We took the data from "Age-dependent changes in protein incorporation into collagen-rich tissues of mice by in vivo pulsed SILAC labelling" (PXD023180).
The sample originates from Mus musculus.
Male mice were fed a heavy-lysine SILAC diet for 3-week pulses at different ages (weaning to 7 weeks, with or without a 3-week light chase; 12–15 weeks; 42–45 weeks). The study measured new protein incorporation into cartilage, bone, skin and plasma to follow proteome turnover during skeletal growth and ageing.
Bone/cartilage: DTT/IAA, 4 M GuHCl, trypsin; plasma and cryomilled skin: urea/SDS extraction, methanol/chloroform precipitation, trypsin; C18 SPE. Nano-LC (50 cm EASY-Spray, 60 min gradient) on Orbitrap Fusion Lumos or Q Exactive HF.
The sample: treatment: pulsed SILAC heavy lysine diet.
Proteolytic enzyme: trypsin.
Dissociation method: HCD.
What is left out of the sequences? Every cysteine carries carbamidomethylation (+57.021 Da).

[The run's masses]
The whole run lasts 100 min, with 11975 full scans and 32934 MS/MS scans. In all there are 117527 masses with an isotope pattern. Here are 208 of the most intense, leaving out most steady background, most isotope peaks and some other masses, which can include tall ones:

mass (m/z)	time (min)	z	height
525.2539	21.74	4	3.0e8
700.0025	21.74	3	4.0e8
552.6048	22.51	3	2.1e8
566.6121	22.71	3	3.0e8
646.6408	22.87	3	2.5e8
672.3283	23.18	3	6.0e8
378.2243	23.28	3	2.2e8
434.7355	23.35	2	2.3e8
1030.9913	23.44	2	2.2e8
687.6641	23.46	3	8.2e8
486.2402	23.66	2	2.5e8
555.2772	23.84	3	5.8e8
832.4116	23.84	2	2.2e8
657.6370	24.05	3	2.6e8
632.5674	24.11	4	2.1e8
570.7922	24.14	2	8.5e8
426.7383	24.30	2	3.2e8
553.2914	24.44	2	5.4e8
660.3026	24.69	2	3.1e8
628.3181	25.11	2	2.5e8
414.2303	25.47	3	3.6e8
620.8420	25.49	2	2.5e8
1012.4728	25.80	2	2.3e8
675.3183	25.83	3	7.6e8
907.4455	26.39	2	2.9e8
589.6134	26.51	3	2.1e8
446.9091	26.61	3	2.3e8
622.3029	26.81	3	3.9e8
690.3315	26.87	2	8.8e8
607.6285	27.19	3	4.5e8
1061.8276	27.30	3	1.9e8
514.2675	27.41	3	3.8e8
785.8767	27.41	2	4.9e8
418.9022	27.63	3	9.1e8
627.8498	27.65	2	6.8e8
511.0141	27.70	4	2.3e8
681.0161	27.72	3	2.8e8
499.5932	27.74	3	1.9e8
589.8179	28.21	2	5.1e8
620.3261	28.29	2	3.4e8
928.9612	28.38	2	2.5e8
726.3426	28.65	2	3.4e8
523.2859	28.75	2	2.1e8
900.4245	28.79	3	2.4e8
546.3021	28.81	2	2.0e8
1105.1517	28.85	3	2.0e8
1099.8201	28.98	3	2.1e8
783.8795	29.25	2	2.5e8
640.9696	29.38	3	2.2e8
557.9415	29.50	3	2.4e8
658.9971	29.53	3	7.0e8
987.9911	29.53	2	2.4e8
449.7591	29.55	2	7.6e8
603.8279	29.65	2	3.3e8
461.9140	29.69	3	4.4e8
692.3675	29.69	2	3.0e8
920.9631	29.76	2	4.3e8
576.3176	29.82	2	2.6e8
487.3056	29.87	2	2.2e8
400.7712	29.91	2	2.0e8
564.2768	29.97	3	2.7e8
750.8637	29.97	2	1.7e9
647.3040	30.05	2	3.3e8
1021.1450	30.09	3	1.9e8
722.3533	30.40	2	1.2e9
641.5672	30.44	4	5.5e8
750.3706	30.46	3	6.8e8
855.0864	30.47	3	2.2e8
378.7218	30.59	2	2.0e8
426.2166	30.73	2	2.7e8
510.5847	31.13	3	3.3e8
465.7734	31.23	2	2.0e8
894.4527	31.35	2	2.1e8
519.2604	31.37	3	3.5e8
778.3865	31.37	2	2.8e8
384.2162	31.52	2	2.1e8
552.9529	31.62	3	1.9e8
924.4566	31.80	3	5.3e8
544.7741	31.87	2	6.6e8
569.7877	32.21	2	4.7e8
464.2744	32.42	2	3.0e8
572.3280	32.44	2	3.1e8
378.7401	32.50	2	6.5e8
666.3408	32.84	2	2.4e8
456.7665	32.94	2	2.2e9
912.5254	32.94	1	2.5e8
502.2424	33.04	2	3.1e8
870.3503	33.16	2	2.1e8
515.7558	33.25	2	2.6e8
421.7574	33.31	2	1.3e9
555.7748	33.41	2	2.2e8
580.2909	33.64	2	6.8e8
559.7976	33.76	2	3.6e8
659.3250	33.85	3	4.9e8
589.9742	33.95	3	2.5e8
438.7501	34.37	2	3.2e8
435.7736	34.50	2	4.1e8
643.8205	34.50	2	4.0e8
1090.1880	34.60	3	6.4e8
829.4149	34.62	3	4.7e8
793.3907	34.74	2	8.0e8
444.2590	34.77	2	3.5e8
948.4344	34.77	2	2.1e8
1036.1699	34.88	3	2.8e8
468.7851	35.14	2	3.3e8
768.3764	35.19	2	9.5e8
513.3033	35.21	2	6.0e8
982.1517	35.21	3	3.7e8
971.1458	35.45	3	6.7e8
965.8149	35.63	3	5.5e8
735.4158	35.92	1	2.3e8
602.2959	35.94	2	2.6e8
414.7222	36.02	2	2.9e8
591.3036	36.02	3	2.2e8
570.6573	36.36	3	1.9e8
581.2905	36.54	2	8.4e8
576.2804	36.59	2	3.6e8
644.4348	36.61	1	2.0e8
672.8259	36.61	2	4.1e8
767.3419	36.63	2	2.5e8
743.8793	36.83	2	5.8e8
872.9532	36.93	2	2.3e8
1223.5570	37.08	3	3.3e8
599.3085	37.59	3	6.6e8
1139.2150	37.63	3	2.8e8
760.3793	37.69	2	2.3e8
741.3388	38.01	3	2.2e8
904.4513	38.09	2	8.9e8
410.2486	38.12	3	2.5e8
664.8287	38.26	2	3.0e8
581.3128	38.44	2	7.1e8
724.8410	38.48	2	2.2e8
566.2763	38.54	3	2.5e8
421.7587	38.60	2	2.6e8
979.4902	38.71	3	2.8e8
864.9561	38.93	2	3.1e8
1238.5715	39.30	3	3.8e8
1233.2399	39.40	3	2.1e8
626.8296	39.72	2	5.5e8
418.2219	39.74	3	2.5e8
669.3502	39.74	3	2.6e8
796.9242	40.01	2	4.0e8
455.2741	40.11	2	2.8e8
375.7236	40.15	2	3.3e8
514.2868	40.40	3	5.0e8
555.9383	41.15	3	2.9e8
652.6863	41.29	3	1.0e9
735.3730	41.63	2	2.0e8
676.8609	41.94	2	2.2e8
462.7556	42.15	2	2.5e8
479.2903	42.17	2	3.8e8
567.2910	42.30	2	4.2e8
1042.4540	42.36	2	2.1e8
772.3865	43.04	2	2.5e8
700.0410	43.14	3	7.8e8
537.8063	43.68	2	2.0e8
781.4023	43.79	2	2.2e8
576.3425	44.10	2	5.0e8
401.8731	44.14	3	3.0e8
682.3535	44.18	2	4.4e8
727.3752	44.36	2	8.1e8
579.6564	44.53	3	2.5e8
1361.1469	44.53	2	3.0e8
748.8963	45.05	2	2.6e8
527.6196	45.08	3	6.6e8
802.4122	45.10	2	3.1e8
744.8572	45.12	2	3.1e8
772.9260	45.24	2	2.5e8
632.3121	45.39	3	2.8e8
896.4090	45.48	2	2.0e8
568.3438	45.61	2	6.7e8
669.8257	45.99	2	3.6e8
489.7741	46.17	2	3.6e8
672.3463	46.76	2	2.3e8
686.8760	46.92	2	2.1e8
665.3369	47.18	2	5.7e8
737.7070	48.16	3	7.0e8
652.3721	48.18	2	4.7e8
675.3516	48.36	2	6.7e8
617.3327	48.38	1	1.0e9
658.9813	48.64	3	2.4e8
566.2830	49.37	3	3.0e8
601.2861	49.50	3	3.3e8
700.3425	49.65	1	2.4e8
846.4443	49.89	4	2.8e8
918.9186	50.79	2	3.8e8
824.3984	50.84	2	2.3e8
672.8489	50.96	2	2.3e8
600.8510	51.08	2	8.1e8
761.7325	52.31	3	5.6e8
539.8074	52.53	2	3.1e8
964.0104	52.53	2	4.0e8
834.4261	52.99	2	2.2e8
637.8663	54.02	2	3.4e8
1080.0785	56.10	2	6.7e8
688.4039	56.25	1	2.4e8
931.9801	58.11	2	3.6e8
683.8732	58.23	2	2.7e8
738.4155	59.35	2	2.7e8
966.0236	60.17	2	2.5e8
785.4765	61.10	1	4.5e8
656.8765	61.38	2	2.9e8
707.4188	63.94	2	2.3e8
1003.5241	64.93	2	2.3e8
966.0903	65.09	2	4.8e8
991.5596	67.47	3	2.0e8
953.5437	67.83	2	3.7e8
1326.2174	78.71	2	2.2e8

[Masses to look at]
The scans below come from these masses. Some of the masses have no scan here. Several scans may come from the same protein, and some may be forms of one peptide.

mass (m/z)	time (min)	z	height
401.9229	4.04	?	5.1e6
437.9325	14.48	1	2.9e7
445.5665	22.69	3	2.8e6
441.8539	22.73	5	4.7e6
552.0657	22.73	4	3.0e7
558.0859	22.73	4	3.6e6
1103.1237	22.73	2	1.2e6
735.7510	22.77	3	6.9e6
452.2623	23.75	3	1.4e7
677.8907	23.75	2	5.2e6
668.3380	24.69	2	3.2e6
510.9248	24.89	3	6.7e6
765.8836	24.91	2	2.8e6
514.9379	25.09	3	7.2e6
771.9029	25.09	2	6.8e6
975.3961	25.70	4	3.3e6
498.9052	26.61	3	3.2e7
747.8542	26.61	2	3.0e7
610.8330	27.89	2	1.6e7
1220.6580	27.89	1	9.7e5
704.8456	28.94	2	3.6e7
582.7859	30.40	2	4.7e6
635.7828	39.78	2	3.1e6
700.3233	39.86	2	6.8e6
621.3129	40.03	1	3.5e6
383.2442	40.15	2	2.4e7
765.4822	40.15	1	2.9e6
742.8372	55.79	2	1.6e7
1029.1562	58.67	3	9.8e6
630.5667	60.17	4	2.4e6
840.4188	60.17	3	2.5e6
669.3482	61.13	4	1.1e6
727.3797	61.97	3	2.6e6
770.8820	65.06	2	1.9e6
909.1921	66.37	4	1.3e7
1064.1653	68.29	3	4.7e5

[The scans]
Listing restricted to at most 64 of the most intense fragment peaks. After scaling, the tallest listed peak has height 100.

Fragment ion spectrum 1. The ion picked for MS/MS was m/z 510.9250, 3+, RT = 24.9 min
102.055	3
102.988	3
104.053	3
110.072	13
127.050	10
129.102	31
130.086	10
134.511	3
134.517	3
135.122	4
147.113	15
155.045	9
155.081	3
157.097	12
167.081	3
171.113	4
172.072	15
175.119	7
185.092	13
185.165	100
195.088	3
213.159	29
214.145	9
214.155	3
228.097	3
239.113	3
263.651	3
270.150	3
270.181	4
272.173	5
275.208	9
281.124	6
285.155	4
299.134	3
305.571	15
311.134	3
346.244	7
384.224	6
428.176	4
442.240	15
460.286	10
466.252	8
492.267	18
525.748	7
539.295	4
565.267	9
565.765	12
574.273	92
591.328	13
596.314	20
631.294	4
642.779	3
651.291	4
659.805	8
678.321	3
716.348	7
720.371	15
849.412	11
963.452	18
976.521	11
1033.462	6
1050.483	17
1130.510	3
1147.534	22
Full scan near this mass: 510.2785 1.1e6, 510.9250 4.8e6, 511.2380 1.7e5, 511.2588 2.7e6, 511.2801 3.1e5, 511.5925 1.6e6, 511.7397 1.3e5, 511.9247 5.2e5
Proposed peptide: VLGNPSNEEMNAKK [firm]
Marked peaks:
102.055 imm. E
104.053 imm. M
129.102 y1-H2O
130.086 y1-NH3
147.113 y1
157.097 int. PS-CO
167.081 int. PS-H2O
171.113 int. LG
172.072 int. GN
185.092 int. PS
185.165 a2
213.159 b2
270.181 b3
275.208 y2
281.124 int. NPS-H2O
285.155 int. LGN
299.134 int. NPS
346.244 y3
384.224 b4
428.176 int. PSNE
460.286 y4
525.748 y9++
565.267 y10-H2O++
565.765 y10-NH3++
574.273 y10++
591.328 y5
631.294 y11++
651.291 y12-NH3++
659.805 y12++
716.348 y13++
720.371 y6
849.412 y7
963.452 y8
1033.462 y9-NH3
1050.483 y9
1130.510 y10-NH3
1147.534 y10

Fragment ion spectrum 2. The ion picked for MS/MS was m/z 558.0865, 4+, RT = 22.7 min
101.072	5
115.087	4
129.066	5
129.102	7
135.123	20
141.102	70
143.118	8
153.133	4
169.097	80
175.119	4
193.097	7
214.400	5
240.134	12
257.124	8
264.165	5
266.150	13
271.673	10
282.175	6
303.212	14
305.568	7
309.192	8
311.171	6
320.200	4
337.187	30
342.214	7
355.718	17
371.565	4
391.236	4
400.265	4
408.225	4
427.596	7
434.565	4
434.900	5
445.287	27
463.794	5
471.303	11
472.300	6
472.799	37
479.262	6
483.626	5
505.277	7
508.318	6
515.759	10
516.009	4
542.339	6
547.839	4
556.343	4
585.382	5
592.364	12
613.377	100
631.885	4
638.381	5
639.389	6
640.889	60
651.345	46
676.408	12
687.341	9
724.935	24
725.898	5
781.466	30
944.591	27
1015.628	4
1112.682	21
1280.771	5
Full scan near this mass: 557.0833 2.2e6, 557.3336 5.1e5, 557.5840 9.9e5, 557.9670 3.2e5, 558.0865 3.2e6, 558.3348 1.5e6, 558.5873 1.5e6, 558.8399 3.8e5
Proposed peptide: K(+6.02)PAAAPAPAPAPAPAPAK(+6.02)PK(+6.02)EEK(+6.02) [firm]
Marked peaks:
135.123 y1-H2O
141.102 int. PA-CO
153.133 y1
169.097 int. PA
240.134 int. PAA
264.165 y2-H2O
266.150 int. PAP
271.673 b6++
282.175 y2
303.212 b3
311.171 int. PAAA
337.187 int. APAP
355.718 b8++
371.565 y10+++
391.236 b9++
400.265 int. PAK(+6.02)P
408.225 int. PAAAP
427.596 y12+++
445.287 b5
463.794 y8-H2O++
471.303 int. PAPAK(+6.02)
472.799 y8++
479.262 int. PAAAPA
483.626 y14+++
505.277 int. PAPAPA
508.318 y9++
542.339 b6
547.839 y10-H2O++
585.382 a7
592.364 y11++
613.377 b7
631.885 y12-H2O++
640.889 y12++
676.408 y13++
724.935 y14++
781.466 b9
944.591 y8
1015.628 y9
1112.682 y10
1280.771 y12

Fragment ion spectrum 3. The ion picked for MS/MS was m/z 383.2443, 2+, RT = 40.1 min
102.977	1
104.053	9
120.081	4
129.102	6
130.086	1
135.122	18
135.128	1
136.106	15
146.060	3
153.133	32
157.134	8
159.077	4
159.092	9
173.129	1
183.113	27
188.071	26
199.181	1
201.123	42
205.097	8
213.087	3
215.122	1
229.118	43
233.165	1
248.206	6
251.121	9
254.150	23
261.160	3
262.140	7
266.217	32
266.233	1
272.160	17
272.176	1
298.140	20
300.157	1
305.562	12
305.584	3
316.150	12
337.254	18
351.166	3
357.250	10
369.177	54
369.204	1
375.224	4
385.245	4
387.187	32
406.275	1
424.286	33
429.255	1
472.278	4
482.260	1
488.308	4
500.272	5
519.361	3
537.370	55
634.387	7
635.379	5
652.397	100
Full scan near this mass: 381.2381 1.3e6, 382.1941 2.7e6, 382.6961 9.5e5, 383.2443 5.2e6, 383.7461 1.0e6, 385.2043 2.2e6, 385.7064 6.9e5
Proposed peptide: IDLSAIK(+6.02) [firm]
Marked peaks:
135.122 y1-H2O
136.106 y1-NH3
153.133 y1
159.077 int. SA
201.123 a2
229.118 b2
248.206 y2-H2O
254.150 int. LSA-H2O
266.217 y2
272.160 int. LSA
298.140 int. DLS-H2O
316.150 int. DLS
337.254 y3
385.245 int. LSAI
387.187 int. DLSA
406.275 y4-H2O
424.286 y4
472.278 a5
482.260 b5-H2O
500.272 b5
519.361 y5-H2O
537.370 y5
634.387 y6-H2O
652.397 y6

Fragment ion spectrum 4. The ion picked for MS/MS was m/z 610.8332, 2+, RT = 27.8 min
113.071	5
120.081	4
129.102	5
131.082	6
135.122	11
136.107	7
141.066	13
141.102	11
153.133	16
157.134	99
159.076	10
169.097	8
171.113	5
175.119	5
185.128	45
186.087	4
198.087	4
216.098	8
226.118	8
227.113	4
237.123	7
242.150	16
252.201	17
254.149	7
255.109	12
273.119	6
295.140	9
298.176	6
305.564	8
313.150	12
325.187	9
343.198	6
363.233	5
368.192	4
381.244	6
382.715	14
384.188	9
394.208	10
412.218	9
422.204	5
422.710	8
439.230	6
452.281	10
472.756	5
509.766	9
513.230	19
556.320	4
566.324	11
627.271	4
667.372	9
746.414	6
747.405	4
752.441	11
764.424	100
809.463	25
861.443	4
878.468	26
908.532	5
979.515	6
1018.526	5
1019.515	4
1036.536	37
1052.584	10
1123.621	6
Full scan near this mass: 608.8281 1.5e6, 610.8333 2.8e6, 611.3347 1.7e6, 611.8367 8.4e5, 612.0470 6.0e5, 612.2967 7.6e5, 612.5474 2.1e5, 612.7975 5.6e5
Proposed peptide: ALGTNPTNAEVK(+6.02) [firm]
Marked peaks:
131.082 int. GT-CO
135.122 y1-H2O
136.107 y1-NH3
141.066 int. GT-H2O
153.133 y1
157.134 a2
159.076 int. GT
171.113 int. LG
185.128 b2
186.087 int. NA
198.087 int. TN-H2O
216.098 int. TN
242.150 b3
252.201 y2
255.109 int. GTN-H2O
273.119 int. GTN
295.140 int. TNP-H2O
313.150 int. TNP
325.187 b4-H2O
343.198 b4
363.233 y3-H2O
381.244 y3
382.715 y7++
384.188 int. PTNA
439.230 b5-H2O
452.281 y4
509.766 y10-H2O++
513.230 int. PTNAE
566.324 y5
667.372 y6
746.414 y7-H2O
747.405 y7-NH3
764.424 y7
861.443 y8-NH3
878.468 y8
979.515 y9
1018.526 y10-H2O
1019.515 y10-NH3
1036.536 y10

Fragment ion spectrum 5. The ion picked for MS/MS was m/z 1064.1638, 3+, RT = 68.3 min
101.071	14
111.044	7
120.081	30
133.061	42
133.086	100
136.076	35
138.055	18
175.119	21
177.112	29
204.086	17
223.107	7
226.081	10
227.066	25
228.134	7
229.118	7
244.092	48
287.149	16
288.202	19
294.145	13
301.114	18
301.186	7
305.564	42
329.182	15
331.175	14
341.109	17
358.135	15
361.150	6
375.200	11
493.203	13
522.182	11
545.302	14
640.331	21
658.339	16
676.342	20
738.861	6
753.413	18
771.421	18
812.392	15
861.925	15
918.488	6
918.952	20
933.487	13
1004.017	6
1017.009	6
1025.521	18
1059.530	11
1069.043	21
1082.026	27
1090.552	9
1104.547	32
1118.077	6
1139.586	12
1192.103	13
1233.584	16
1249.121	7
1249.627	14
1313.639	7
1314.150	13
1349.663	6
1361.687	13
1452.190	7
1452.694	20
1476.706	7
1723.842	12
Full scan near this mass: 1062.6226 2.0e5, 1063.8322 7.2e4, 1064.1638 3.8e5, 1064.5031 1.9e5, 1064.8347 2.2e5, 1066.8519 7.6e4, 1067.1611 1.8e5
Proposed peptide: DQGGYEDFVEGLRVFDKEGNGTVMGAELR as its M+2 isotope [good]
Marked peaks:
101.071 imm. Q
120.081 imm. F
136.076 imm. Y
175.119 y1
226.081 b2-H2O
227.066 b2-NH3
244.092 b2
288.202 y2
301.114 b3
341.109 b4-NH3
358.135 b4
545.302 y5
658.339 y6-H2O
676.342 y6
738.861 y14++
812.392 y15++
861.925 y16++
933.487 y9
1104.547 y11
1233.584 y12
1361.687 y13
1476.706 y14

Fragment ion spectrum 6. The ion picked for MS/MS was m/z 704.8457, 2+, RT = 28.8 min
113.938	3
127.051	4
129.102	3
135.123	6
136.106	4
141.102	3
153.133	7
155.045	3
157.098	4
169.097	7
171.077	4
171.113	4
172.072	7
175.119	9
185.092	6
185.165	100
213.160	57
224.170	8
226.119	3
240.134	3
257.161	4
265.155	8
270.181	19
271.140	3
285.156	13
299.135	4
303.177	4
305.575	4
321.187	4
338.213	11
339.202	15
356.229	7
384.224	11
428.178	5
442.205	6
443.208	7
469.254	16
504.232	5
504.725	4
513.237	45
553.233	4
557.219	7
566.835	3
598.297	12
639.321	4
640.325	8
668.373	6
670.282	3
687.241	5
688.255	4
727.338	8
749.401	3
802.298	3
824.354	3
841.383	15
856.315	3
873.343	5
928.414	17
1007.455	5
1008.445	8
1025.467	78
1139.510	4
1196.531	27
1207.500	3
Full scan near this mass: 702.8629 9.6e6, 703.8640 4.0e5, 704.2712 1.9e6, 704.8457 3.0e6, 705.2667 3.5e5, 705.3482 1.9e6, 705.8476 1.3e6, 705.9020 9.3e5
Against scan 1, the neutral mass is about 122.08 Da lighter. Recurring here: scan 1's b2, b3 and b4. Shifted by that mass: scan 1's y2 to 153.133 (y1 here), y3 to 224.170 (y2 here), y4 to 338.213 (y3 here), y5 to 469.254 (y4 here), y6 to 598.297 (y5 here).
Proposed peptide: VLGNPSNEEMNAK(+6.02) [firm]
Marked peaks:
135.123 y1-H2O
136.106 y1-NH3
153.133 y1
157.098 int. PS-CO
171.113 int. LG
172.072 int. GN
185.092 int. PS
185.165 a2
213.160 b2
224.170 y2
270.181 b3
285.156 int. LGN
299.135 int. NPS
321.187 y3-NH3
338.213 y3
356.229 a4
384.224 b4
428.178 int. PSNE
469.254 y4
504.232 y9-H2O++
504.725 y9-NH3++
513.237 y9++
557.219 int. PSNEE
598.297 y5
727.338 y6
824.354 y7-NH3
841.383 y7
928.414 y8
1007.455 y9-H2O
1008.445 y9-NH3
1025.467 y9
1139.510 y10
1196.531 y11

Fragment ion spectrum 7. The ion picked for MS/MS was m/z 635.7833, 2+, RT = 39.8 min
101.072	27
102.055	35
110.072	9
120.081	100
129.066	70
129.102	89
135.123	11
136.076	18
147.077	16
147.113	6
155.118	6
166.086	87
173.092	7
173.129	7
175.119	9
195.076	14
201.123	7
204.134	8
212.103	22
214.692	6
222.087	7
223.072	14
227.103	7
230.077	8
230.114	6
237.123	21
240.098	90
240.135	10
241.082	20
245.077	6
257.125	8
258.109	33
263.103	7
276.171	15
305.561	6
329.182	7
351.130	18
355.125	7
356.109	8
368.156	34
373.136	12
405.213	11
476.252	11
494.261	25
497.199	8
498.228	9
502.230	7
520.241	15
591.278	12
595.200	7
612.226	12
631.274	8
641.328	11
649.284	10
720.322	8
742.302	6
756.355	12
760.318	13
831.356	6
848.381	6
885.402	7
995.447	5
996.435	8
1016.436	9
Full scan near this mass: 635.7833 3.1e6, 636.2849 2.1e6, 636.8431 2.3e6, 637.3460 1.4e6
Proposed peptide: EQQEDFKEAF [firm]
Marked peaks:
101.072 imm. Q
102.055 a1
120.081 imm. F
166.086 y1
230.114 a2
237.123 y2
240.098 b2-H2O
241.082 b2-NH3
245.077 int. ED
257.125 int. QQ
258.109 b2
263.103 int. DF
276.171 int. FK
329.182 int. KEA
355.125 int. QED-H2O
368.156 b3-H2O
373.136 int. QED
405.213 int. FKE
476.252 y4-H2O
494.261 y4
497.199 b4-H2O
498.228 y8-H2O++
520.241 int. EDFK
612.226 b5-H2O
641.328 y5
756.355 y6
885.402 y7
995.447 y8-H2O
996.435 y8-NH3
1016.436 b8-H2O

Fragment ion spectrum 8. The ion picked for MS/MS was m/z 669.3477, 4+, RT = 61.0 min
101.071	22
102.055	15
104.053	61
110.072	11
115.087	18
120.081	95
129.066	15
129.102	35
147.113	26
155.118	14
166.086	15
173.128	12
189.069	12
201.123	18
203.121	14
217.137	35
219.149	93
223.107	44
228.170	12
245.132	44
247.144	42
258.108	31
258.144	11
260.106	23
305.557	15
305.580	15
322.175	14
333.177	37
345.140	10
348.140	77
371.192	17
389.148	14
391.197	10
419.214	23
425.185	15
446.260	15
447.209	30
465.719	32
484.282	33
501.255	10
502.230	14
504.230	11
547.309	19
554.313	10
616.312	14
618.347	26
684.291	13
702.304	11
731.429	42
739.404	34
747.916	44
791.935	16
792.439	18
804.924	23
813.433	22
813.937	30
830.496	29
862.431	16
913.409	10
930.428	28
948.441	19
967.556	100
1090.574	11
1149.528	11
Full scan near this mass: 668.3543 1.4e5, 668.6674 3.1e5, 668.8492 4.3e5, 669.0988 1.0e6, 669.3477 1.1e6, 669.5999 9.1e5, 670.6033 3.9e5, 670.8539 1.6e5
Proposed peptide: VFDKEGNGTVMGAELRHVLATLGEK as its M+3 isotope [tentative] or VFDKEGN(+0.98)GTVMGAELRHVLATLGEK as its M+2 isotope [speculative]
Marked peaks (first sequence):
101.071 int. GA-CO
102.055 imm. E
104.053 imm. M
110.072 imm. H
120.081 imm. F
129.066 int. GA
129.102 y1-H2O
147.113 y1
173.128 int. TV-CO
189.069 int. MG
201.123 int. TV
219.149 a2
247.144 b2
258.108 int. GAE
258.144 y2-H2O
260.106 int. MGA
333.177 y3
371.192 int. GAEL
389.148 int. MGAE
391.197 int. FDK
446.260 y4
465.719 b9-H2O++
484.282 y9++
547.309 y5
618.347 y6
731.429 y7
830.496 y8
930.428 b9-H2O
948.441 b9
967.556 y9

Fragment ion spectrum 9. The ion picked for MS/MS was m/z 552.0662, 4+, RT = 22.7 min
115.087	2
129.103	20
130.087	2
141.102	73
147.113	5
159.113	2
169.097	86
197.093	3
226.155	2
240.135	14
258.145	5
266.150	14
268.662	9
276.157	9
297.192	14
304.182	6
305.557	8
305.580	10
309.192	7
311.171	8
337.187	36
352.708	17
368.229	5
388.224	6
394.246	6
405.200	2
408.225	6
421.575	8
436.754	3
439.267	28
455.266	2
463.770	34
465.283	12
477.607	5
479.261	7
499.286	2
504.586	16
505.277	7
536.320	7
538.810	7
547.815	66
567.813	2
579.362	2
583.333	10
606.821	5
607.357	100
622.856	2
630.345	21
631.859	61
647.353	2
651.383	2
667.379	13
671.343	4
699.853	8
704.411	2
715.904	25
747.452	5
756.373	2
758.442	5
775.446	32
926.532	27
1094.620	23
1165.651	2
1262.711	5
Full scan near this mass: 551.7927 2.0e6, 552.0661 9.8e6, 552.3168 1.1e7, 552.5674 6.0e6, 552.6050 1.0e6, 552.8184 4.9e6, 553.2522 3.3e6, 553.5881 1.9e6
Proposed peptide: KPAAAPAPAPAPAPAPAKPKEEK [firm]
Marked peaks:
129.103 y1-H2O
130.087 y1-NH3
141.102 int. PA-CO
147.113 y1
169.097 int. PA
226.155 b2
240.135 int. PAA
258.145 y2-H2O
266.150 int. PAP
268.662 b6++
276.157 y2
297.192 b3
304.182 b7++
311.171 int. PAAA
337.187 int. APAP
352.708 b8++
368.229 b4
388.224 b9++
394.246 int. PAKP
405.200 y3
408.225 int. PAAAP
421.575 y12+++
436.754 b10++
439.267 b5
463.770 y8++
465.283 int. PAPAK
477.607 y14+++
479.261 int. PAAAPA
499.286 y9++
505.277 int. PAPAPA
536.320 b6
538.810 y10-H2O++
547.815 y10++
579.362 a7
583.333 y11++
607.357 b7
622.856 y12-H2O++
630.345 y5
631.859 y12++
651.383 int. PAKPKE
667.379 y13++
704.411 b8
715.904 y14++
747.452 a9
758.442 y6
775.446 b9
926.532 y8
1094.620 y10
1165.651 y11
1262.711 y12

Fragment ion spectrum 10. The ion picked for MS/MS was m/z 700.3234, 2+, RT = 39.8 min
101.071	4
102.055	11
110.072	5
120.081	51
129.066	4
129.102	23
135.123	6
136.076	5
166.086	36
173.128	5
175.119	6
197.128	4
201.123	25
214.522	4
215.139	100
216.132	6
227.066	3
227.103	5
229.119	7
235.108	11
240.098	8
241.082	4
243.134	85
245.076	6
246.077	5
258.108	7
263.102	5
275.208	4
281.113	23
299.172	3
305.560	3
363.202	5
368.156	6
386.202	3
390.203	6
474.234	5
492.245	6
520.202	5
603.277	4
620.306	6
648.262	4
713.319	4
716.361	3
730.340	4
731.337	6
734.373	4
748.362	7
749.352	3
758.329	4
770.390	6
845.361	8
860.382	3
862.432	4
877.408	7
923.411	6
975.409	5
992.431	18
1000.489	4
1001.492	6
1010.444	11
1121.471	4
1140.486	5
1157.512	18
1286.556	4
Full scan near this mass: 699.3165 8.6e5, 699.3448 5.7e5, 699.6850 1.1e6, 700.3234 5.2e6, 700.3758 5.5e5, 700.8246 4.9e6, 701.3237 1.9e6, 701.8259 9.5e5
Proposed peptide: IEFSKEQQEDF [firm]
Marked peaks:
101.071 imm. Q
102.055 imm. E
120.081 imm. F
166.086 y1
215.139 a2
227.066 int. ED-H2O
235.108 int. FS
240.098 int. EQ-H2O
243.134 b2
245.076 int. ED
258.108 int. EQ
263.102 y2-H2O
281.113 y2
363.202 int. FSK
386.202 int. KEQ
390.203 b3
492.245 int. EFSK
520.202 y4-H2O
648.262 y5-H2O
716.361 b6-H2O
734.373 b6
862.432 b7
923.411 y7
992.431 y8-H2O
1010.444 y8
1140.486 y9-NH3
1157.512 y9
1286.556 y10

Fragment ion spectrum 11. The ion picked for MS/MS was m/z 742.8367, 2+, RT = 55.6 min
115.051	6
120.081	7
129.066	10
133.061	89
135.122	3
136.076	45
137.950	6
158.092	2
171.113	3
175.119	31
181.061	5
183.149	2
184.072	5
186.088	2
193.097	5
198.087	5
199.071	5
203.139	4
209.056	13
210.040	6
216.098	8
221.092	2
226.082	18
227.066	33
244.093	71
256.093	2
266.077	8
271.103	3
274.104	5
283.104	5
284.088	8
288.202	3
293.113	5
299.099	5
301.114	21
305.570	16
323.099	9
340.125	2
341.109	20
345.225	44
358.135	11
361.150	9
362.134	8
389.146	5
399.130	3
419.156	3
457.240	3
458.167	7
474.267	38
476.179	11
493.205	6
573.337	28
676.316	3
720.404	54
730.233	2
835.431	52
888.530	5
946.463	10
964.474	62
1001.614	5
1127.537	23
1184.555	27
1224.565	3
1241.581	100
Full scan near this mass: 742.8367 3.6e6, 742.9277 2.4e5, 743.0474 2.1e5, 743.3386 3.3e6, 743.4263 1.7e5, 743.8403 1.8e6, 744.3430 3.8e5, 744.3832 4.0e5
Proposed peptide: DQGGYEDFVEGLR [firm]
Marked peaks:
115.051 int. GG
120.081 imm. F
136.076 imm. Y
158.092 y1-NH3
171.113 int. GL
175.119 y1
186.088 int. QG
193.097 int. GY-CO
216.098 a2
221.092 int. GY
226.082 b2-H2O
227.066 b2-NH3
244.093 b2
283.104 b3-H2O
284.088 b3-NH3
288.202 y2
293.113 int. YE
301.114 b3
340.125 b4-H2O
341.109 b4-NH3
345.225 y3
358.135 b4
457.240 y4-NH3
474.267 y4
573.337 y5
676.316 y12-H2O++
720.404 y6
835.431 y7
946.463 y8-H2O
964.474 y8
1127.537 y9
1184.555 y10
1241.581 y11

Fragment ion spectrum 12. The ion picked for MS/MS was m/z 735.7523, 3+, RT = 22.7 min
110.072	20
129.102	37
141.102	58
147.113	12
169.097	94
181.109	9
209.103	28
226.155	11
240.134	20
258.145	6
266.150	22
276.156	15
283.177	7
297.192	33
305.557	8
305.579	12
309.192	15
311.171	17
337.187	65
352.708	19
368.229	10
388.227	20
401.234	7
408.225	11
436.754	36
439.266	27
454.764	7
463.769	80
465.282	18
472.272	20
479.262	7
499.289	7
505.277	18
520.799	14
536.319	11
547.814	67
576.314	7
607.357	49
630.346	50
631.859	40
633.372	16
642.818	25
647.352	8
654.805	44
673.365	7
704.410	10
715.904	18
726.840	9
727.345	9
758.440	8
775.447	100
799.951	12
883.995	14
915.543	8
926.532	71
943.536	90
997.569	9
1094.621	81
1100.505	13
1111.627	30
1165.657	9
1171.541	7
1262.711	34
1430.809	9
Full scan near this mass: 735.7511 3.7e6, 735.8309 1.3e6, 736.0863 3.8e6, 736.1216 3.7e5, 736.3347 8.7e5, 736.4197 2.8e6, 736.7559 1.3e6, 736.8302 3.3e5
The same neutral mass as scan 9, at another charge and at about the same time. Recurring here: that scan's y8++, y9++, y10, y10++, y11, y12, y12++ and y14++.
Proposed peptide: KPAAAPAPAPAPAPAPAKPKEEK [firm]
Marked peaks:
129.102 y1-H2O
141.102 int. PA-CO
147.113 y1
169.097 int. PA
226.155 b2
240.134 int. PAA
258.145 y2-H2O
266.150 int. PAP
276.156 y2
297.192 b3
311.171 int. PAAA
337.187 int. APAP
352.708 b8++
368.229 b4
388.227 b9++
408.225 int. PAAAP
436.754 b10++
439.266 b5
454.764 y8-H2O++
463.769 y8++
465.282 int. PAPAK
472.272 b11++
479.262 int. PAAAPA
499.289 y9++
505.277 int. PAPAPA
520.799 b12++
536.319 b6
547.814 y10++
607.357 b7
630.346 y5
631.859 y12++
704.410 b8
715.904 y14++
758.440 y6
775.447 b9
799.951 y16++
883.995 y18++
915.543 a11
926.532 y8
943.536 b11
997.569 y9
1094.621 y10
1111.627 b13
1165.657 y11
1262.711 y12
1430.809 y14

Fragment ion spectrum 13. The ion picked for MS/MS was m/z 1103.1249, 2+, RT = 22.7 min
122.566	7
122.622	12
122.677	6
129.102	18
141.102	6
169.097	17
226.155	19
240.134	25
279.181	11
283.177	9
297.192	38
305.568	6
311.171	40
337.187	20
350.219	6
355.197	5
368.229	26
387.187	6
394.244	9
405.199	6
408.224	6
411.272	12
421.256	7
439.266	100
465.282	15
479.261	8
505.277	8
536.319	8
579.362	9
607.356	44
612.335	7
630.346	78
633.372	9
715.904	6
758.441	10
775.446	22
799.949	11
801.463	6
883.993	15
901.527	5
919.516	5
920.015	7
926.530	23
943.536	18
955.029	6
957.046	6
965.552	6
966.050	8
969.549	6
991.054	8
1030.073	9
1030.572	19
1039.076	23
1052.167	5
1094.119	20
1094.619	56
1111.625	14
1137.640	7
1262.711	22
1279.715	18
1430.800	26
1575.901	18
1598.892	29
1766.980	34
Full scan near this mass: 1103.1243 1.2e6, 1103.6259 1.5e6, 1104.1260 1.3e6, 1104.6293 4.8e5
Same neutral mass as scan 12, at another charge and at about the same time. The peaks in common include that scan's y6, y8, y10, y12, y14, y14++, y16++ and y18++.
Proposed peptide: KPAAAPAPAPAPAPAPAKPKEEK [firm]
Marked peaks:
129.102 y1-H2O
141.102 int. PA-CO
169.097 int. PA
226.155 b2
240.134 int. PAA
279.181 b3-H2O
297.192 b3
311.171 int. PAAA
337.187 int. APAP
350.219 b4-H2O
355.197 int. PKE
368.229 b4
387.187 y3-H2O
394.244 int. PAKP
405.199 y3
408.224 int. PAAAP
411.272 a5
421.256 b5-H2O
439.266 b5
465.282 int. PAPAK
479.261 int. PAAAPA
505.277 int. PAPAPA
536.319 b6
579.362 a7
607.356 b7
612.335 y5-H2O
630.346 y5
715.904 y14++
758.441 y6
775.446 b9
799.949 y16++
883.993 y18++
919.516 y19++
920.015 y19++ iso1
926.530 y8
943.536 b11
955.029 y20++
965.552 b21++
966.050 b21++ iso1
1030.073 b22++
1030.572 y22-NH3++
1039.076 y22++
1094.119 precursor-H2O++
1094.619 y10
1111.625 b13
1262.711 y12
1279.715 b15
1430.800 y14
1575.901 b18
1598.892 y16
1766.980 y18

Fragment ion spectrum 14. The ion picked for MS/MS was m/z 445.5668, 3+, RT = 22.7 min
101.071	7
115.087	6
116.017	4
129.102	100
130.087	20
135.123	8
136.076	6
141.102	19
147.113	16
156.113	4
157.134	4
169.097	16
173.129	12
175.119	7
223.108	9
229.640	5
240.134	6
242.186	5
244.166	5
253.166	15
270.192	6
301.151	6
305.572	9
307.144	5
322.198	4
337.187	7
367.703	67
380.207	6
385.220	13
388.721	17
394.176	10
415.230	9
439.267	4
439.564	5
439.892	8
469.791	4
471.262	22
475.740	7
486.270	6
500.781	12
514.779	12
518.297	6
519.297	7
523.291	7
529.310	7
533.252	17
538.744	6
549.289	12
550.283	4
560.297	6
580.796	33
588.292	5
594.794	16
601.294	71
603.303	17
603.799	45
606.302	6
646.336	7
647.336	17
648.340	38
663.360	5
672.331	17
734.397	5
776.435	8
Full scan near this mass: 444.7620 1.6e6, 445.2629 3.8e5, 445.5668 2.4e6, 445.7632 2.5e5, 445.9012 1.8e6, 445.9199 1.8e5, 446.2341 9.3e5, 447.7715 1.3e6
Proposed peptide: IRDTDALRSCK [firm]
Marked peaks:
129.102 y1-H2O
130.087 y1-NH3
147.113 y1
253.166 b2-NH3
270.192 b2
301.151 b5++
307.144 y2
367.703 y6++
385.220 b3
394.176 y3
439.564 precursor-H2O+++
439.892 precursor-NH3+++
471.262 b8++
475.740 y8++
486.270 b4
514.779 b9++
533.252 y9++
550.283 y4
594.794 b10++
601.294 b5
646.336 y5-NH3
663.360 y5
672.331 b6
734.397 y6

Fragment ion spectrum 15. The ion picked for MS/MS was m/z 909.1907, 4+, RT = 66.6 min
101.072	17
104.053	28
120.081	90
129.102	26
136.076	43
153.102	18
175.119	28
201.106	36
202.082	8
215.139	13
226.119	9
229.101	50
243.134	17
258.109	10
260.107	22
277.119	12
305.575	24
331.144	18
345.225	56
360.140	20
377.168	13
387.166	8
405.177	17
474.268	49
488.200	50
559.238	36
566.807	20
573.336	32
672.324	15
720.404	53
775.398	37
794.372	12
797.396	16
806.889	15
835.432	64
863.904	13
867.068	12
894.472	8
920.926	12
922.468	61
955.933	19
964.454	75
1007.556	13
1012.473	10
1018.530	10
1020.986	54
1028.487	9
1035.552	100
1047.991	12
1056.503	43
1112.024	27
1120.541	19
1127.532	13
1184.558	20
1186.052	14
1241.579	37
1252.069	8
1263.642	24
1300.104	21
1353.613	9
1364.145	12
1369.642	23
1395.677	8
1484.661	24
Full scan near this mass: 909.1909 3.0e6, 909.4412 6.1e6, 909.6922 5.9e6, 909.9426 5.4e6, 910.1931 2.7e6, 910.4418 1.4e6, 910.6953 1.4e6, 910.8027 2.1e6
Against scan 11, this peptide measures about 2149.07 Da heavier. Shared peaks include scan 11's y3, y4, y5, y6, y7, y9, y10 and y11.
Proposed peptide: KIEFEQFLPMMQAISNNKDQGGYEDFVEGLR [firm]
Marked peaks:
101.072 imm. Q
104.053 imm. M
120.081 imm. F
136.076 imm. Y
175.119 y1
201.106 int. PM-CO
202.082 int. SN
215.139 int. IE-CO
229.101 int. PM
243.134 int. IE
258.109 int. EQ
260.107 int. MQ
277.119 int. EF
331.144 int. MQA
345.225 y3
360.140 int. PMM
387.166 int. FEQ-H2O
405.177 int. FEQ
474.268 y4
488.200 int. PMMQ
559.238 int. PMMQA
566.807 b9++
573.336 y5
672.324 int. PMMQAI
720.404 y6
775.398 b6
797.396 b13++
806.889 y14++
835.432 y7
863.904 y15++
867.068 y23+++
894.472 a7
920.926 y16++
922.468 b7
955.933 y17-NH3++
1007.556 a8
1012.473 y18-NH3++
1018.530 b8-NH3
1020.986 y18++
1035.552 b8
1047.991 y19-NH3++
1056.503 y19++
1112.024 y20-NH3++
1120.541 y20++
1127.532 y9
1184.558 y10
1186.052 y21++
1241.579 y11
1263.642 b10
1300.104 y23++
1369.642 y12
1484.661 y13

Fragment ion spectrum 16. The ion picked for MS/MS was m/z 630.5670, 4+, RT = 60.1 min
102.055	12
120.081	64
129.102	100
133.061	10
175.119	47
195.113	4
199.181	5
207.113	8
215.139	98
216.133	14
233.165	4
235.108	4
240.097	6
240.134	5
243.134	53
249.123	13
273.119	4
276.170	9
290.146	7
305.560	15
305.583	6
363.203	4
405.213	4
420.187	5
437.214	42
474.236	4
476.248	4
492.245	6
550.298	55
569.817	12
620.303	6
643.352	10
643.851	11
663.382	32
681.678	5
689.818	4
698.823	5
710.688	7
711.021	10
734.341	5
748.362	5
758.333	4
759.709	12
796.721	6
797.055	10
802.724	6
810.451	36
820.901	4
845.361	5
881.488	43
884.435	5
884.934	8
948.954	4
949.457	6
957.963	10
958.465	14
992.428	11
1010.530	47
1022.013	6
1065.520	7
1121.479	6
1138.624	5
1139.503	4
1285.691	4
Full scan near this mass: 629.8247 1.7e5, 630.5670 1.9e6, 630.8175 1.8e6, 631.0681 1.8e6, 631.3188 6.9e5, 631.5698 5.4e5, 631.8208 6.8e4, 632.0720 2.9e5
Proposed peptide: IEFSKEQQEDFKEAFLLFDR [firm]
Marked peaks:
102.055 imm. E
120.081 imm. F
175.119 y1
207.113 int. FS-CO
215.139 a2
216.133 int. SK
235.108 int. FS
243.134 b2
273.119 y2-NH3
276.170 int. FK
290.146 y2
363.203 int. FSK
405.213 int. FKE
420.187 y3-NH3
437.214 y3
476.248 int. FKEA
492.245 int. EFSK
550.298 y4
569.817 y9++
643.352 y10++
643.851 y10++ iso1
663.382 y5
681.678 y16+++
710.688 y17+++
711.021 y17+++ iso1
759.709 y18+++
802.724 y19+++
810.451 y6
820.901 y13-NH3++
881.488 y7
884.435 y14-H2O++
884.934 y14-NH3++
948.954 y15-H2O++
949.457 y15-NH3++
957.963 y15++
958.465 y15++ iso1
1010.530 y8
1022.013 y16++
1065.520 y17++
1138.624 y9
1285.691 y10

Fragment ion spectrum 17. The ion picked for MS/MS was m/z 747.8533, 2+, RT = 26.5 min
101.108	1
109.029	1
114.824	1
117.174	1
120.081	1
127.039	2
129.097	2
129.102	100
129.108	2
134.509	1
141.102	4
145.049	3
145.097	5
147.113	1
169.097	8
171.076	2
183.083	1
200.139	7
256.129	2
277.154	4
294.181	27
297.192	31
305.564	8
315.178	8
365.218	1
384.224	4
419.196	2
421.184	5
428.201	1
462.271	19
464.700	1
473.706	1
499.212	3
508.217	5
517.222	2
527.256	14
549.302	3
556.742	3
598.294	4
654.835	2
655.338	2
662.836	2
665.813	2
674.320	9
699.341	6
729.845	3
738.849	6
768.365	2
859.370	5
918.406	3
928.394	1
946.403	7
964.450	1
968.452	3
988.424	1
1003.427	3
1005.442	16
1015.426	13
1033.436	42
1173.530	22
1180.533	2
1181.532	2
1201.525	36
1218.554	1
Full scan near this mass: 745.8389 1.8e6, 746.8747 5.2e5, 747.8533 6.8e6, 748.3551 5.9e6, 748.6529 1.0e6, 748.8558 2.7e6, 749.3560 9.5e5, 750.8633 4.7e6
Proposed peptide: ASRPDATCSSPAKF [firm]
Marked peaks:
101.108 imm. K
120.081 imm. F
141.102 int. PA-CO
169.097 int. PA
200.139 int. AK
256.129 int. SPA
277.154 y2-NH3
294.181 y2
297.192 int. PAK
315.178 b3
365.218 y3
384.224 int. SPAK
421.184 b8-H2O++
462.271 y4
464.700 b9-H2O++
473.706 b9++
508.217 b10-H2O++
517.222 b10++
527.256 b5
549.302 y5
556.742 b11-H2O++
598.294 b6
699.341 b7
738.849 precursor-H2O++
859.370 b8
918.406 a9
928.394 b9-H2O
946.403 b9
968.452 y9
1005.442 a10
1015.426 b10-H2O
1033.436 b10
1173.530 a12
1180.533 y11
1181.532 y11 iso1
1201.525 b12

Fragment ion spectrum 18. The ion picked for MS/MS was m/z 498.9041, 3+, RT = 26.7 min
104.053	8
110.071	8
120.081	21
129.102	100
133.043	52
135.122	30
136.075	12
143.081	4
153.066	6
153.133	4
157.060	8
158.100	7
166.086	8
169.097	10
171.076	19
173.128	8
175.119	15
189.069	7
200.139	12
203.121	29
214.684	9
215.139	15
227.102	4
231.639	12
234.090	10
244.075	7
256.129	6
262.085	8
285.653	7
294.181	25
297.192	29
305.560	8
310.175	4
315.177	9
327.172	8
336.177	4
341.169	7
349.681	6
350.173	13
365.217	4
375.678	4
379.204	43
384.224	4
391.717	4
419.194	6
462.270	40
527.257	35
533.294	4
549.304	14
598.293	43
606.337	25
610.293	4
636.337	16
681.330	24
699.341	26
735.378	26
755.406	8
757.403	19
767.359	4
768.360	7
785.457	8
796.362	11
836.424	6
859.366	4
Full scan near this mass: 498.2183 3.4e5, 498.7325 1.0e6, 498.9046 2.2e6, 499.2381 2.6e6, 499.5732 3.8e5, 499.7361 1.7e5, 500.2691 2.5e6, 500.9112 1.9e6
Same neutral mass as scan 17, at another charge and at about the same time. The peaks in common include scan 17's b5, b6, b7, b8, y2, y3, y4 and y5.
Proposed peptide: ASRPDATCSSPAKF [firm]
Marked peaks:
120.081 imm. F
133.043 imm. C(cam)
166.086 y1
231.639 y4++
256.129 int. SPA
294.181 y2
297.192 int. PAK
315.177 b3
341.169 b7-H2O++
350.173 b7++
365.217 y3
384.224 int. SPAK
462.270 y4
527.257 b5
549.304 y5
598.293 b6
636.337 y6
681.330 b7-H2O
699.341 b7
796.362 y7
859.366 b8

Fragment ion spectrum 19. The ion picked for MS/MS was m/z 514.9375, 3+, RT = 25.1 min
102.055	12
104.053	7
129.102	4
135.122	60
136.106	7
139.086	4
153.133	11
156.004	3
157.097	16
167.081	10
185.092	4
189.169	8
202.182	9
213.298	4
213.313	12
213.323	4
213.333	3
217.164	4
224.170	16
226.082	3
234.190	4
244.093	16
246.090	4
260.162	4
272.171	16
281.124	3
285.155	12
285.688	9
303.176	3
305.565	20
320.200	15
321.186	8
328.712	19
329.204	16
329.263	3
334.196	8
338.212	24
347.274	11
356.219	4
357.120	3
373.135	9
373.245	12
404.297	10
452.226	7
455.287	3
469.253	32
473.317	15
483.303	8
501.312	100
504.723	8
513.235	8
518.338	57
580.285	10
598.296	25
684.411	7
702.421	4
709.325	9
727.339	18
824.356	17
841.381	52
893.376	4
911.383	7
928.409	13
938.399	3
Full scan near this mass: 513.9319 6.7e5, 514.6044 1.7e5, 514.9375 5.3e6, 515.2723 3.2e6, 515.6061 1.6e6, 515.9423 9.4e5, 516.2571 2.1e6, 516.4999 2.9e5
Relative to scan 6, this peptide measures about 134.11 Da heavier. Shared peaks include that scan's y2, y3, y4, y5, y6, y7, y8 and y9++. Shifted by that mass: scan 6's b2 to 347.274 (b3 here), b3 to 404.297 (b4 here), b4 to 518.338 (b5 here).
Proposed peptide: K(+6.02)VLGNPSNEEMNAK(+6.02) [firm]
Marked peaks:
102.055 imm. E
104.053 imm. M
135.122 y1-H2O
136.106 y1-NH3
153.133 y1
157.097 int. PS-CO
167.081 int. PS-H2O
185.092 int. PS
217.164 b2-NH3
224.170 y2
226.082 int. NE-H2O
234.190 b2
244.093 int. NE
246.090 int. MN
285.155 int. LGN
320.200 y3-H2O
321.186 y3-NH3
329.263 b3-H2O
338.212 y3
347.274 b3
373.135 int. NEE
404.297 b4
452.226 y4-NH3
469.253 y4
501.312 b5-NH3
504.723 y9-NH3++
513.235 y9++
518.338 b5
580.285 y5-H2O
598.296 y5
684.411 b7-H2O
702.421 b7
709.325 y6-H2O
727.339 y6
824.356 y7-NH3
841.381 y7
911.383 y8-NH3
928.409 y8

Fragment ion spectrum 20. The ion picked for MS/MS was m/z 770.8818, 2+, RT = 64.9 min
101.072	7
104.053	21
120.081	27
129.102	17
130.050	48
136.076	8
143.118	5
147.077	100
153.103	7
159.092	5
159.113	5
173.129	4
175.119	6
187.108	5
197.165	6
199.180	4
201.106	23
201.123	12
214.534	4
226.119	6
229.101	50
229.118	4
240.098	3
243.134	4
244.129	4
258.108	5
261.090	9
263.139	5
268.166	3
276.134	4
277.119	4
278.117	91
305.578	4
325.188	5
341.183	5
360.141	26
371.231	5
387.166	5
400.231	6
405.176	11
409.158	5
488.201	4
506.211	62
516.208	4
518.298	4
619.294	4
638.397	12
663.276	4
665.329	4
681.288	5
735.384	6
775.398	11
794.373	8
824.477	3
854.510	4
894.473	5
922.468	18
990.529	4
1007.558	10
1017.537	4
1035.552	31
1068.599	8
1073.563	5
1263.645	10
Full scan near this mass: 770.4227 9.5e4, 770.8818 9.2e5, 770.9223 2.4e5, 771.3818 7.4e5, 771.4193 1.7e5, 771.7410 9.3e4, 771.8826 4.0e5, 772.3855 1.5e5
Relative to scan 15, the neutral mass is about 2092.98 Da lighter. The peaks in common include that scan's b6, b7, b8 and b10.
Proposed peptide: KIEFEQFLPMMQ [firm]
Marked peaks:
101.072 imm. Q
104.053 imm. M
120.081 imm. F
130.050 y1-NH3
147.077 y1
201.106 int. PM-CO
229.101 int. PM
240.098 int. EQ-H2O
243.134 int. IE
258.108 int. EQ
261.090 y2-NH3
276.134 int. QF
277.119 int. EF
278.117 y2
360.141 int. PMM
371.231 b3
387.166 int. FEQ-H2O
405.176 int. FEQ
409.158 y3
488.201 y4-H2O
506.211 y4
518.298 b4
619.294 y5
775.398 b6
894.473 a7
922.468 b7
1007.558 a8
1017.537 b8-H2O
1035.552 b8
1263.645 b10

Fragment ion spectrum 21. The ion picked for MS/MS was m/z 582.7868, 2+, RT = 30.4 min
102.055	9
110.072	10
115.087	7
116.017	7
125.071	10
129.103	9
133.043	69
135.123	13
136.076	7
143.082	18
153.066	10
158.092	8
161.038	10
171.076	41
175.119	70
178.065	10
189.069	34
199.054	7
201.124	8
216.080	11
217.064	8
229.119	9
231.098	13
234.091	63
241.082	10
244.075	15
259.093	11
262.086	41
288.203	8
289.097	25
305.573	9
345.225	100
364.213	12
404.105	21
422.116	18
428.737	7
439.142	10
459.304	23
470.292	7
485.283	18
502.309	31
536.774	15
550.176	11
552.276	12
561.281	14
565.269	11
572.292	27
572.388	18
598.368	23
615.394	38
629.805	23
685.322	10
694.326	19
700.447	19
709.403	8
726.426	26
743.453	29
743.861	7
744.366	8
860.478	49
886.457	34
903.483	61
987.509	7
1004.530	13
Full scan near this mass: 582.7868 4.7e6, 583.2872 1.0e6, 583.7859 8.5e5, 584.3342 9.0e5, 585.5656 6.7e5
Proposed peptide: CTCQLR(+0.98)GLR [good]
Marked peaks:
133.043 a1
158.092 y1-NH3
175.119 y1
234.091 a2
244.075 b2-H2O
262.086 b2
288.203 y2
289.097 int. CQ
345.225 y3
404.105 b3-H2O
422.116 b3
485.283 y4-NH3
502.309 y4
550.176 b4
598.368 y5-NH3
615.394 y5
726.426 y6-NH3
743.453 y6
886.457 y7-NH3
903.483 y7
987.509 y8-NH3
1004.530 y8

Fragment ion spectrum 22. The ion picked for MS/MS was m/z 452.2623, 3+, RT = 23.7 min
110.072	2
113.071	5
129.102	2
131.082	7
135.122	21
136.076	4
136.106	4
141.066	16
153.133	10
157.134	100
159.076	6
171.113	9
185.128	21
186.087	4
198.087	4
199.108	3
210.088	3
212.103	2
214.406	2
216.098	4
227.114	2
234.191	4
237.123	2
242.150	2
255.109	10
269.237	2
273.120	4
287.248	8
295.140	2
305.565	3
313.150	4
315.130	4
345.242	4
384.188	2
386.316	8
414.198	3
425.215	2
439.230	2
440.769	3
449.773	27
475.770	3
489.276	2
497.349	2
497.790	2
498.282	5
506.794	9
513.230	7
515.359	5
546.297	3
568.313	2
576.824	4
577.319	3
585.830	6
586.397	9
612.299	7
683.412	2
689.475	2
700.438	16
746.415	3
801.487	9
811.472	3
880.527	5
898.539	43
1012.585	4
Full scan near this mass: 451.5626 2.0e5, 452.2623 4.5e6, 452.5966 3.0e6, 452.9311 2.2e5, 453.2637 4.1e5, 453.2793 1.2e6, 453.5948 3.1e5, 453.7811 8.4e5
Compared with scan 4, this peptide measures about 134.11 Da heavier. Recurring here: scan 4's b2, b3 and y1. Shifted by that mass: that scan's y2 to 386.316 (y3 here), y3 to 515.359 (y4 here), y4 to 586.397 (y5 here), y5 to 700.438 (y6 here), y6 to 801.487 (y7 here).
Proposed peptide: ALGTNPTNAEVK(+6.02)K(+6.02) [firm]
Marked peaks:
131.082 int. GT-CO
135.122 y1-H2O
136.106 y1-NH3
141.066 int. GT-H2O
153.133 y1
157.134 a2
159.076 int. GT
171.113 int. LG
185.128 b2
186.087 int. NA
198.087 int. TN-H2O
199.108 int. PT
212.103 int. NP
216.098 int. TN
234.191 int. VK(+6.02)
242.150 b3
255.109 int. GTN-H2O
269.237 y2-H2O
273.120 int. GTN
287.248 y2
295.140 int. TNP-H2O
313.150 int. TNP
315.130 int. NAE
384.188 int. PTNA
386.316 y3
414.198 int. TNPT
439.230 b5-H2O
440.769 y8-H2O++
449.773 y8++
497.349 y4-H2O
497.790 y9-H2O++
498.282 y9-NH3++
506.794 y9++
513.230 int. PTNAE
515.359 y4
576.824 y11-H2O++
577.319 y11-NH3++
585.830 y11++
586.397 y5
612.299 int. PTNAEV
683.412 y6-NH3
700.438 y6
801.487 y7
880.527 y8-H2O
898.539 y8
1012.585 y9

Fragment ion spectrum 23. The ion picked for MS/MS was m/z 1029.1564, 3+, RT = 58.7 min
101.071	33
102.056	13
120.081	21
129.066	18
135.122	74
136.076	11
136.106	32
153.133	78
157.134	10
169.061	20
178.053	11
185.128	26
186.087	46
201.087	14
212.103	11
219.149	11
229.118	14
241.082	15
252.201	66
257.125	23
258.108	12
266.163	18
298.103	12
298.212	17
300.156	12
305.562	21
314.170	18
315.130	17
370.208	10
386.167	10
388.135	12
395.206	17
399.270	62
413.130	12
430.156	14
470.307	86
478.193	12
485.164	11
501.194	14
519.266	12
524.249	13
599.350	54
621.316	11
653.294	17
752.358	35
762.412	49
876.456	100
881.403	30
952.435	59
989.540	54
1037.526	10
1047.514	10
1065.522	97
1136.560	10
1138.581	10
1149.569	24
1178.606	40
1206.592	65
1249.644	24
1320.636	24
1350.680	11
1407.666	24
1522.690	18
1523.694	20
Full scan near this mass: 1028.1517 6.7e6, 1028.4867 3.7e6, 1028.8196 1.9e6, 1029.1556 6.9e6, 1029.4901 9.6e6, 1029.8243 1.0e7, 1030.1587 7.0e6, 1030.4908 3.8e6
Proposed peptide: MK(+6.02)EEEVEALLAGQEDSNGCINYEAFVK(+6.02) [firm]
Marked peaks:
101.071 imm. Q
102.056 imm. E
120.081 imm. F
129.066 int. AG
135.122 y1-H2O
136.076 imm. Y
136.106 y1-NH3
153.133 y1
157.134 int. AL-CO
185.128 int. AL
186.087 int. GQ
201.087 int. EA
229.118 int. EV
252.201 y2
257.125 int. AGQ
258.108 int. QE
266.163 b2
298.212 int. ALL
300.156 int. VEA
314.170 int. EAL
315.130 int. GQE
370.208 int. LAGQ
386.167 int. AGQE
388.135 int. EEE
395.206 b3
399.270 y3
430.156 int. GQED
470.307 y4
478.193 int. NYEA
524.249 b4
599.350 y5
653.294 b5
752.358 b6
762.412 y6
876.456 y7
881.403 b7
952.435 b8
989.540 y8
1037.526 a9
1047.514 b9-H2O
1065.522 b9
1149.569 y9
1178.606 b10
1206.592 y10
1249.644 b11
1320.636 y11
1407.666 y12
1522.690 y13
1523.694 y13 iso1

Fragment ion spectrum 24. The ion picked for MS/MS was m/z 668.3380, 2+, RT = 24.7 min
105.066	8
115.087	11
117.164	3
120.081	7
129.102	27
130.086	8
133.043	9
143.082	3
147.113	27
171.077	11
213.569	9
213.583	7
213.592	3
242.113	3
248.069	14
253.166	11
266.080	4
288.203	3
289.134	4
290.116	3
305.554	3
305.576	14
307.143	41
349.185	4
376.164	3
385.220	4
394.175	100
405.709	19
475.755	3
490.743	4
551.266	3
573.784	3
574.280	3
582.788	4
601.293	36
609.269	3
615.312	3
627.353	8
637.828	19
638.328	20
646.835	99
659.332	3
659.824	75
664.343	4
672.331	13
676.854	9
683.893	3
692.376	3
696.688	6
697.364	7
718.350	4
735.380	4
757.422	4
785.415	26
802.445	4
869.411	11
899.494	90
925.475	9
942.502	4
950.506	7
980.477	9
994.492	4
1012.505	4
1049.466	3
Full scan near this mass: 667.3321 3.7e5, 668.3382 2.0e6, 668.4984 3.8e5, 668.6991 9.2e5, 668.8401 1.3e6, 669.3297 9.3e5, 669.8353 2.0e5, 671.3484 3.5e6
Relative to scan 14, the neutral mass is about 0.98 Da heavier. Recurring here: that scan's b3, b5, b6, y1, y2 and y3. Shifted by that mass: scan 14's y4 to 551.266, y5 to 664.343, y6 to 735.380.
Proposed peptide: IRDTDALR(+0.98)SCK [good]
Marked peaks:
129.102 y1-H2O
130.086 y1-NH3
133.043 imm. C(cam)
147.113 y1
248.069 int. SC
253.166 b2-NH3
289.134 y2-H2O
290.116 y2-NH3
307.143 y2
376.164 y3-H2O
385.220 b3
394.175 y3
551.266 y4
601.293 b5
659.332 precursor-H2O++
659.824 precursor-NH3++
664.343 y5
672.331 b6
718.350 y6-NH3
735.380 y6
757.422 a7
785.415 b7
925.475 b8-NH3
942.502 b8
1012.505 b9-NH3
1049.466 y9-NH3

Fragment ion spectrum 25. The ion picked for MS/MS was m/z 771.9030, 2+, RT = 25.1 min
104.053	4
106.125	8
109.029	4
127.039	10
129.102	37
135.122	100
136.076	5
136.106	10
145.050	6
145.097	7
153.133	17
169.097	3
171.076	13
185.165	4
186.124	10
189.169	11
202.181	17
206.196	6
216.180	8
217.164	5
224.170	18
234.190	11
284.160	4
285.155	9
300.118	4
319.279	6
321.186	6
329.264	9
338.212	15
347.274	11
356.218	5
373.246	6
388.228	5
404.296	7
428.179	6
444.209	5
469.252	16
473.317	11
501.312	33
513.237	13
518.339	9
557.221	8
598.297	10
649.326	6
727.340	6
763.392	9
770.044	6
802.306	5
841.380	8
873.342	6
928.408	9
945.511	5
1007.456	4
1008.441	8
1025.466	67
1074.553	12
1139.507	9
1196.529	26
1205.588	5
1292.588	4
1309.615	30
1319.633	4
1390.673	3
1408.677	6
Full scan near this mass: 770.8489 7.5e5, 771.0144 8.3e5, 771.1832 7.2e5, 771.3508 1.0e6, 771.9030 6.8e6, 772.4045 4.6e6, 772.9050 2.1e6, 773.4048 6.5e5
Same neutral mass as scan 19, in a different charge state and at about the same time. Shared peaks include that scan's y2, y3, y4, y5, y6, y7, y8 and y9++.
Proposed peptide: K(+6.02)VLGNPSNEEMNAK(+6.02) [firm]
Marked peaks:
104.053 imm. M
135.122 y1-H2O
136.106 y1-NH3
153.133 y1
206.196 a2
216.180 b2-H2O
217.164 b2-NH3
224.170 y2
234.190 b2
285.155 int. LGN
319.279 a3
321.186 y3-NH3
329.264 b3-H2O
338.212 y3
347.274 b3
404.296 b4
428.179 int. PSNE
469.252 y4
501.312 b5-NH3
513.237 y9++
518.339 b5
557.221 int. PSNEE
598.297 y5
727.340 y6
763.392 precursor-NH3++
841.380 y7
928.408 y8
945.511 b9
1007.456 y9-H2O
1008.441 y9-NH3
1025.466 y9
1074.553 b10
1139.507 y10
1196.529 y11
1205.588 b11
1292.588 y12-NH3
1309.615 y12
1319.633 b12
1390.673 b13
1408.677 y13

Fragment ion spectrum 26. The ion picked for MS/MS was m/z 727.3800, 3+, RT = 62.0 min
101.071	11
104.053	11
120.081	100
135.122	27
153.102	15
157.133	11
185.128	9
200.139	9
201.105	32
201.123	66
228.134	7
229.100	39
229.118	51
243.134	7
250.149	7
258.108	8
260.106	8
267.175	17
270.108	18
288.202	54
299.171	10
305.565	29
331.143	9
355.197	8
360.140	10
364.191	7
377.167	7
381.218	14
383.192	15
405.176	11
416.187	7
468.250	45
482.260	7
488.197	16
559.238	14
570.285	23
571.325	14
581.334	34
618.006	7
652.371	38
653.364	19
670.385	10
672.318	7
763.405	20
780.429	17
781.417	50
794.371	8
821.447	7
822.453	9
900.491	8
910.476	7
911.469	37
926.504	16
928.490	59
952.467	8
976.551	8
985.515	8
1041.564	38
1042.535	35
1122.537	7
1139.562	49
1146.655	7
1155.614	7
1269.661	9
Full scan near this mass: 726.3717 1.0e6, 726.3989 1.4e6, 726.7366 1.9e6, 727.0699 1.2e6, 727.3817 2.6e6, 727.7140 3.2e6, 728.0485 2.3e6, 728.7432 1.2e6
Proposed peptide: K(+6.02)IEFEQFLPMMQAISNNK(+6.02) [firm]
Marked peaks:
101.071 imm. Q
104.053 imm. M
120.081 imm. F
135.122 y1-H2O
157.133 int. AI-CO
185.128 int. AI
201.105 int. PM-CO
201.123 int. IS
229.100 int. PM
243.134 int. IE
250.149 y2-NH3
258.108 int. EQ
260.106 int. MQ
267.175 y2
331.143 int. MQA
360.140 int. PMM
364.191 y3-NH3
381.218 y3
405.176 int. FEQ
468.250 y4
488.197 int. PMMQ
559.238 int. PMMQA
570.285 y10++
581.334 y5
652.371 y6
653.364 b5
672.318 int. PMMQAI
763.405 b6-H2O
780.429 y7
781.417 b6
900.491 a7
910.476 b7-H2O
911.469 y8
928.490 b7
1041.564 b8
1122.537 y10-NH3
1139.562 y10
1269.661 b10

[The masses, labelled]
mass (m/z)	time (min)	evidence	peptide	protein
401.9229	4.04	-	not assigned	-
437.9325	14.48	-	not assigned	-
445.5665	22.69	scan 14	IRDTDALRSCK	Chad
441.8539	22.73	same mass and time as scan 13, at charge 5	KPAAAPAPAPAPAPAPAKPKEEK	Myl1
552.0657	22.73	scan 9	KPAAAPAPAPAPAPAPAKPKEEK	Myl1
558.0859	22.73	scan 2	K(+6.02)PAAAPAPAPAPAPAPAK(+6.02)PK(+6.02)EEK(+6.02)	Myl1
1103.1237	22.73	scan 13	KPAAAPAPAPAPAPAPAKPKEEK	Myl1
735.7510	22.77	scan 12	KPAAAPAPAPAPAPAPAKPKEEK	Myl1
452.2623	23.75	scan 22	ALGTNPTNAEVK(+6.02)K(+6.02)	Myl1
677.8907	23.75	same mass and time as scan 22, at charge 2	ALGTNPTNAEVK(+6.02)K(+6.02)	Myl1
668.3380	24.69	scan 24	IRDTDALR(+0.98)SCK	Chad
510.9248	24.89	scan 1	VLGNPSNEEMNAKK	Myl1
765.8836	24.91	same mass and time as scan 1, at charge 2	VLGNPSNEEMNAKK	Myl1
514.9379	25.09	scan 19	K(+6.02)VLGNPSNEEMNAK(+6.02)	Myl1
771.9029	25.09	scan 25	K(+6.02)VLGNPSNEEMNAK(+6.02)	Myl1
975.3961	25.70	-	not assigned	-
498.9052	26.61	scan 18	ASRPDATCSSPAKF	Chad
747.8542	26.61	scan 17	ASRPDATCSSPAKF	Chad
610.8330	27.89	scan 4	ALGTNPTNAEVK(+6.02)	Myl1
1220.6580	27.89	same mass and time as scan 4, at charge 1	ALGTNPTNAEVK(+6.02)	Myl1
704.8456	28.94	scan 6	VLGNPSNEEMNAK(+6.02)	Myl1
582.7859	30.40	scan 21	CTCQLR(+0.98)GLR	Chad
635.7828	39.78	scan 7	EQQEDFKEAF	Myl1
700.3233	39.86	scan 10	IEFSKEQQEDF	Myl1
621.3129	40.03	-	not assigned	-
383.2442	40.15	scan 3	IDLSAIK(+6.02)	Myl1 (or a close relative)
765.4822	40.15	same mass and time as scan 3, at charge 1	IDLSAIK(+6.02)	Myl1 (or a close relative)
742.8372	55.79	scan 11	DQGGYEDFVEGLR	Myl1
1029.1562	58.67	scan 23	MK(+6.02)EEEVEALLAGQEDSNGCINYEAFVK(+6.02)	Myl1
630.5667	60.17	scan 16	IEFSKEQQEDFKEAFLLFDR	Myl1
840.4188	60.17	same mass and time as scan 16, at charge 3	IEFSKEQQEDFKEAFLLFDR	Myl1
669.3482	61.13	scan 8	VFDKEGNGTVMGAELRHVLATLGEK as its M+3 isotope (uncertain)	Myl1
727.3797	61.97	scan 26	K(+6.02)IEFEQFLPMMQAISNNK(+6.02)	Myl1
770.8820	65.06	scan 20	KIEFEQFLPMMQ	Myl1
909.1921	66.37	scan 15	KIEFEQFLPMMQAISNNKDQGGYEDFVEGLR	Myl1
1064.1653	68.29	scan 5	DQGGYEDFVEGLRVFDKEGNGTVMGAELR as its M+2 isotope	Myl1

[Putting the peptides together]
- Scans 1, 2, 3, 4, 5, 6, 7, 8, 9, 10, 11, 12, 13, 15, 16, 19, 20, 22, 23, 25 and 26: 17 peptides of Myosin light chain 1/3, skeletal muscle isoform (Myl1, P05977). These scans cover residues 9-58 and 75-183 of its 188 residues. 1 of the peptides could also come from a close relative.
- Scans 14, 17, 18, 21 and 24: 3 peptides of Chondroadherin (Chad, O55226). These scans cover residues 303-311, 318-331 and 336-346 of its 358 residues.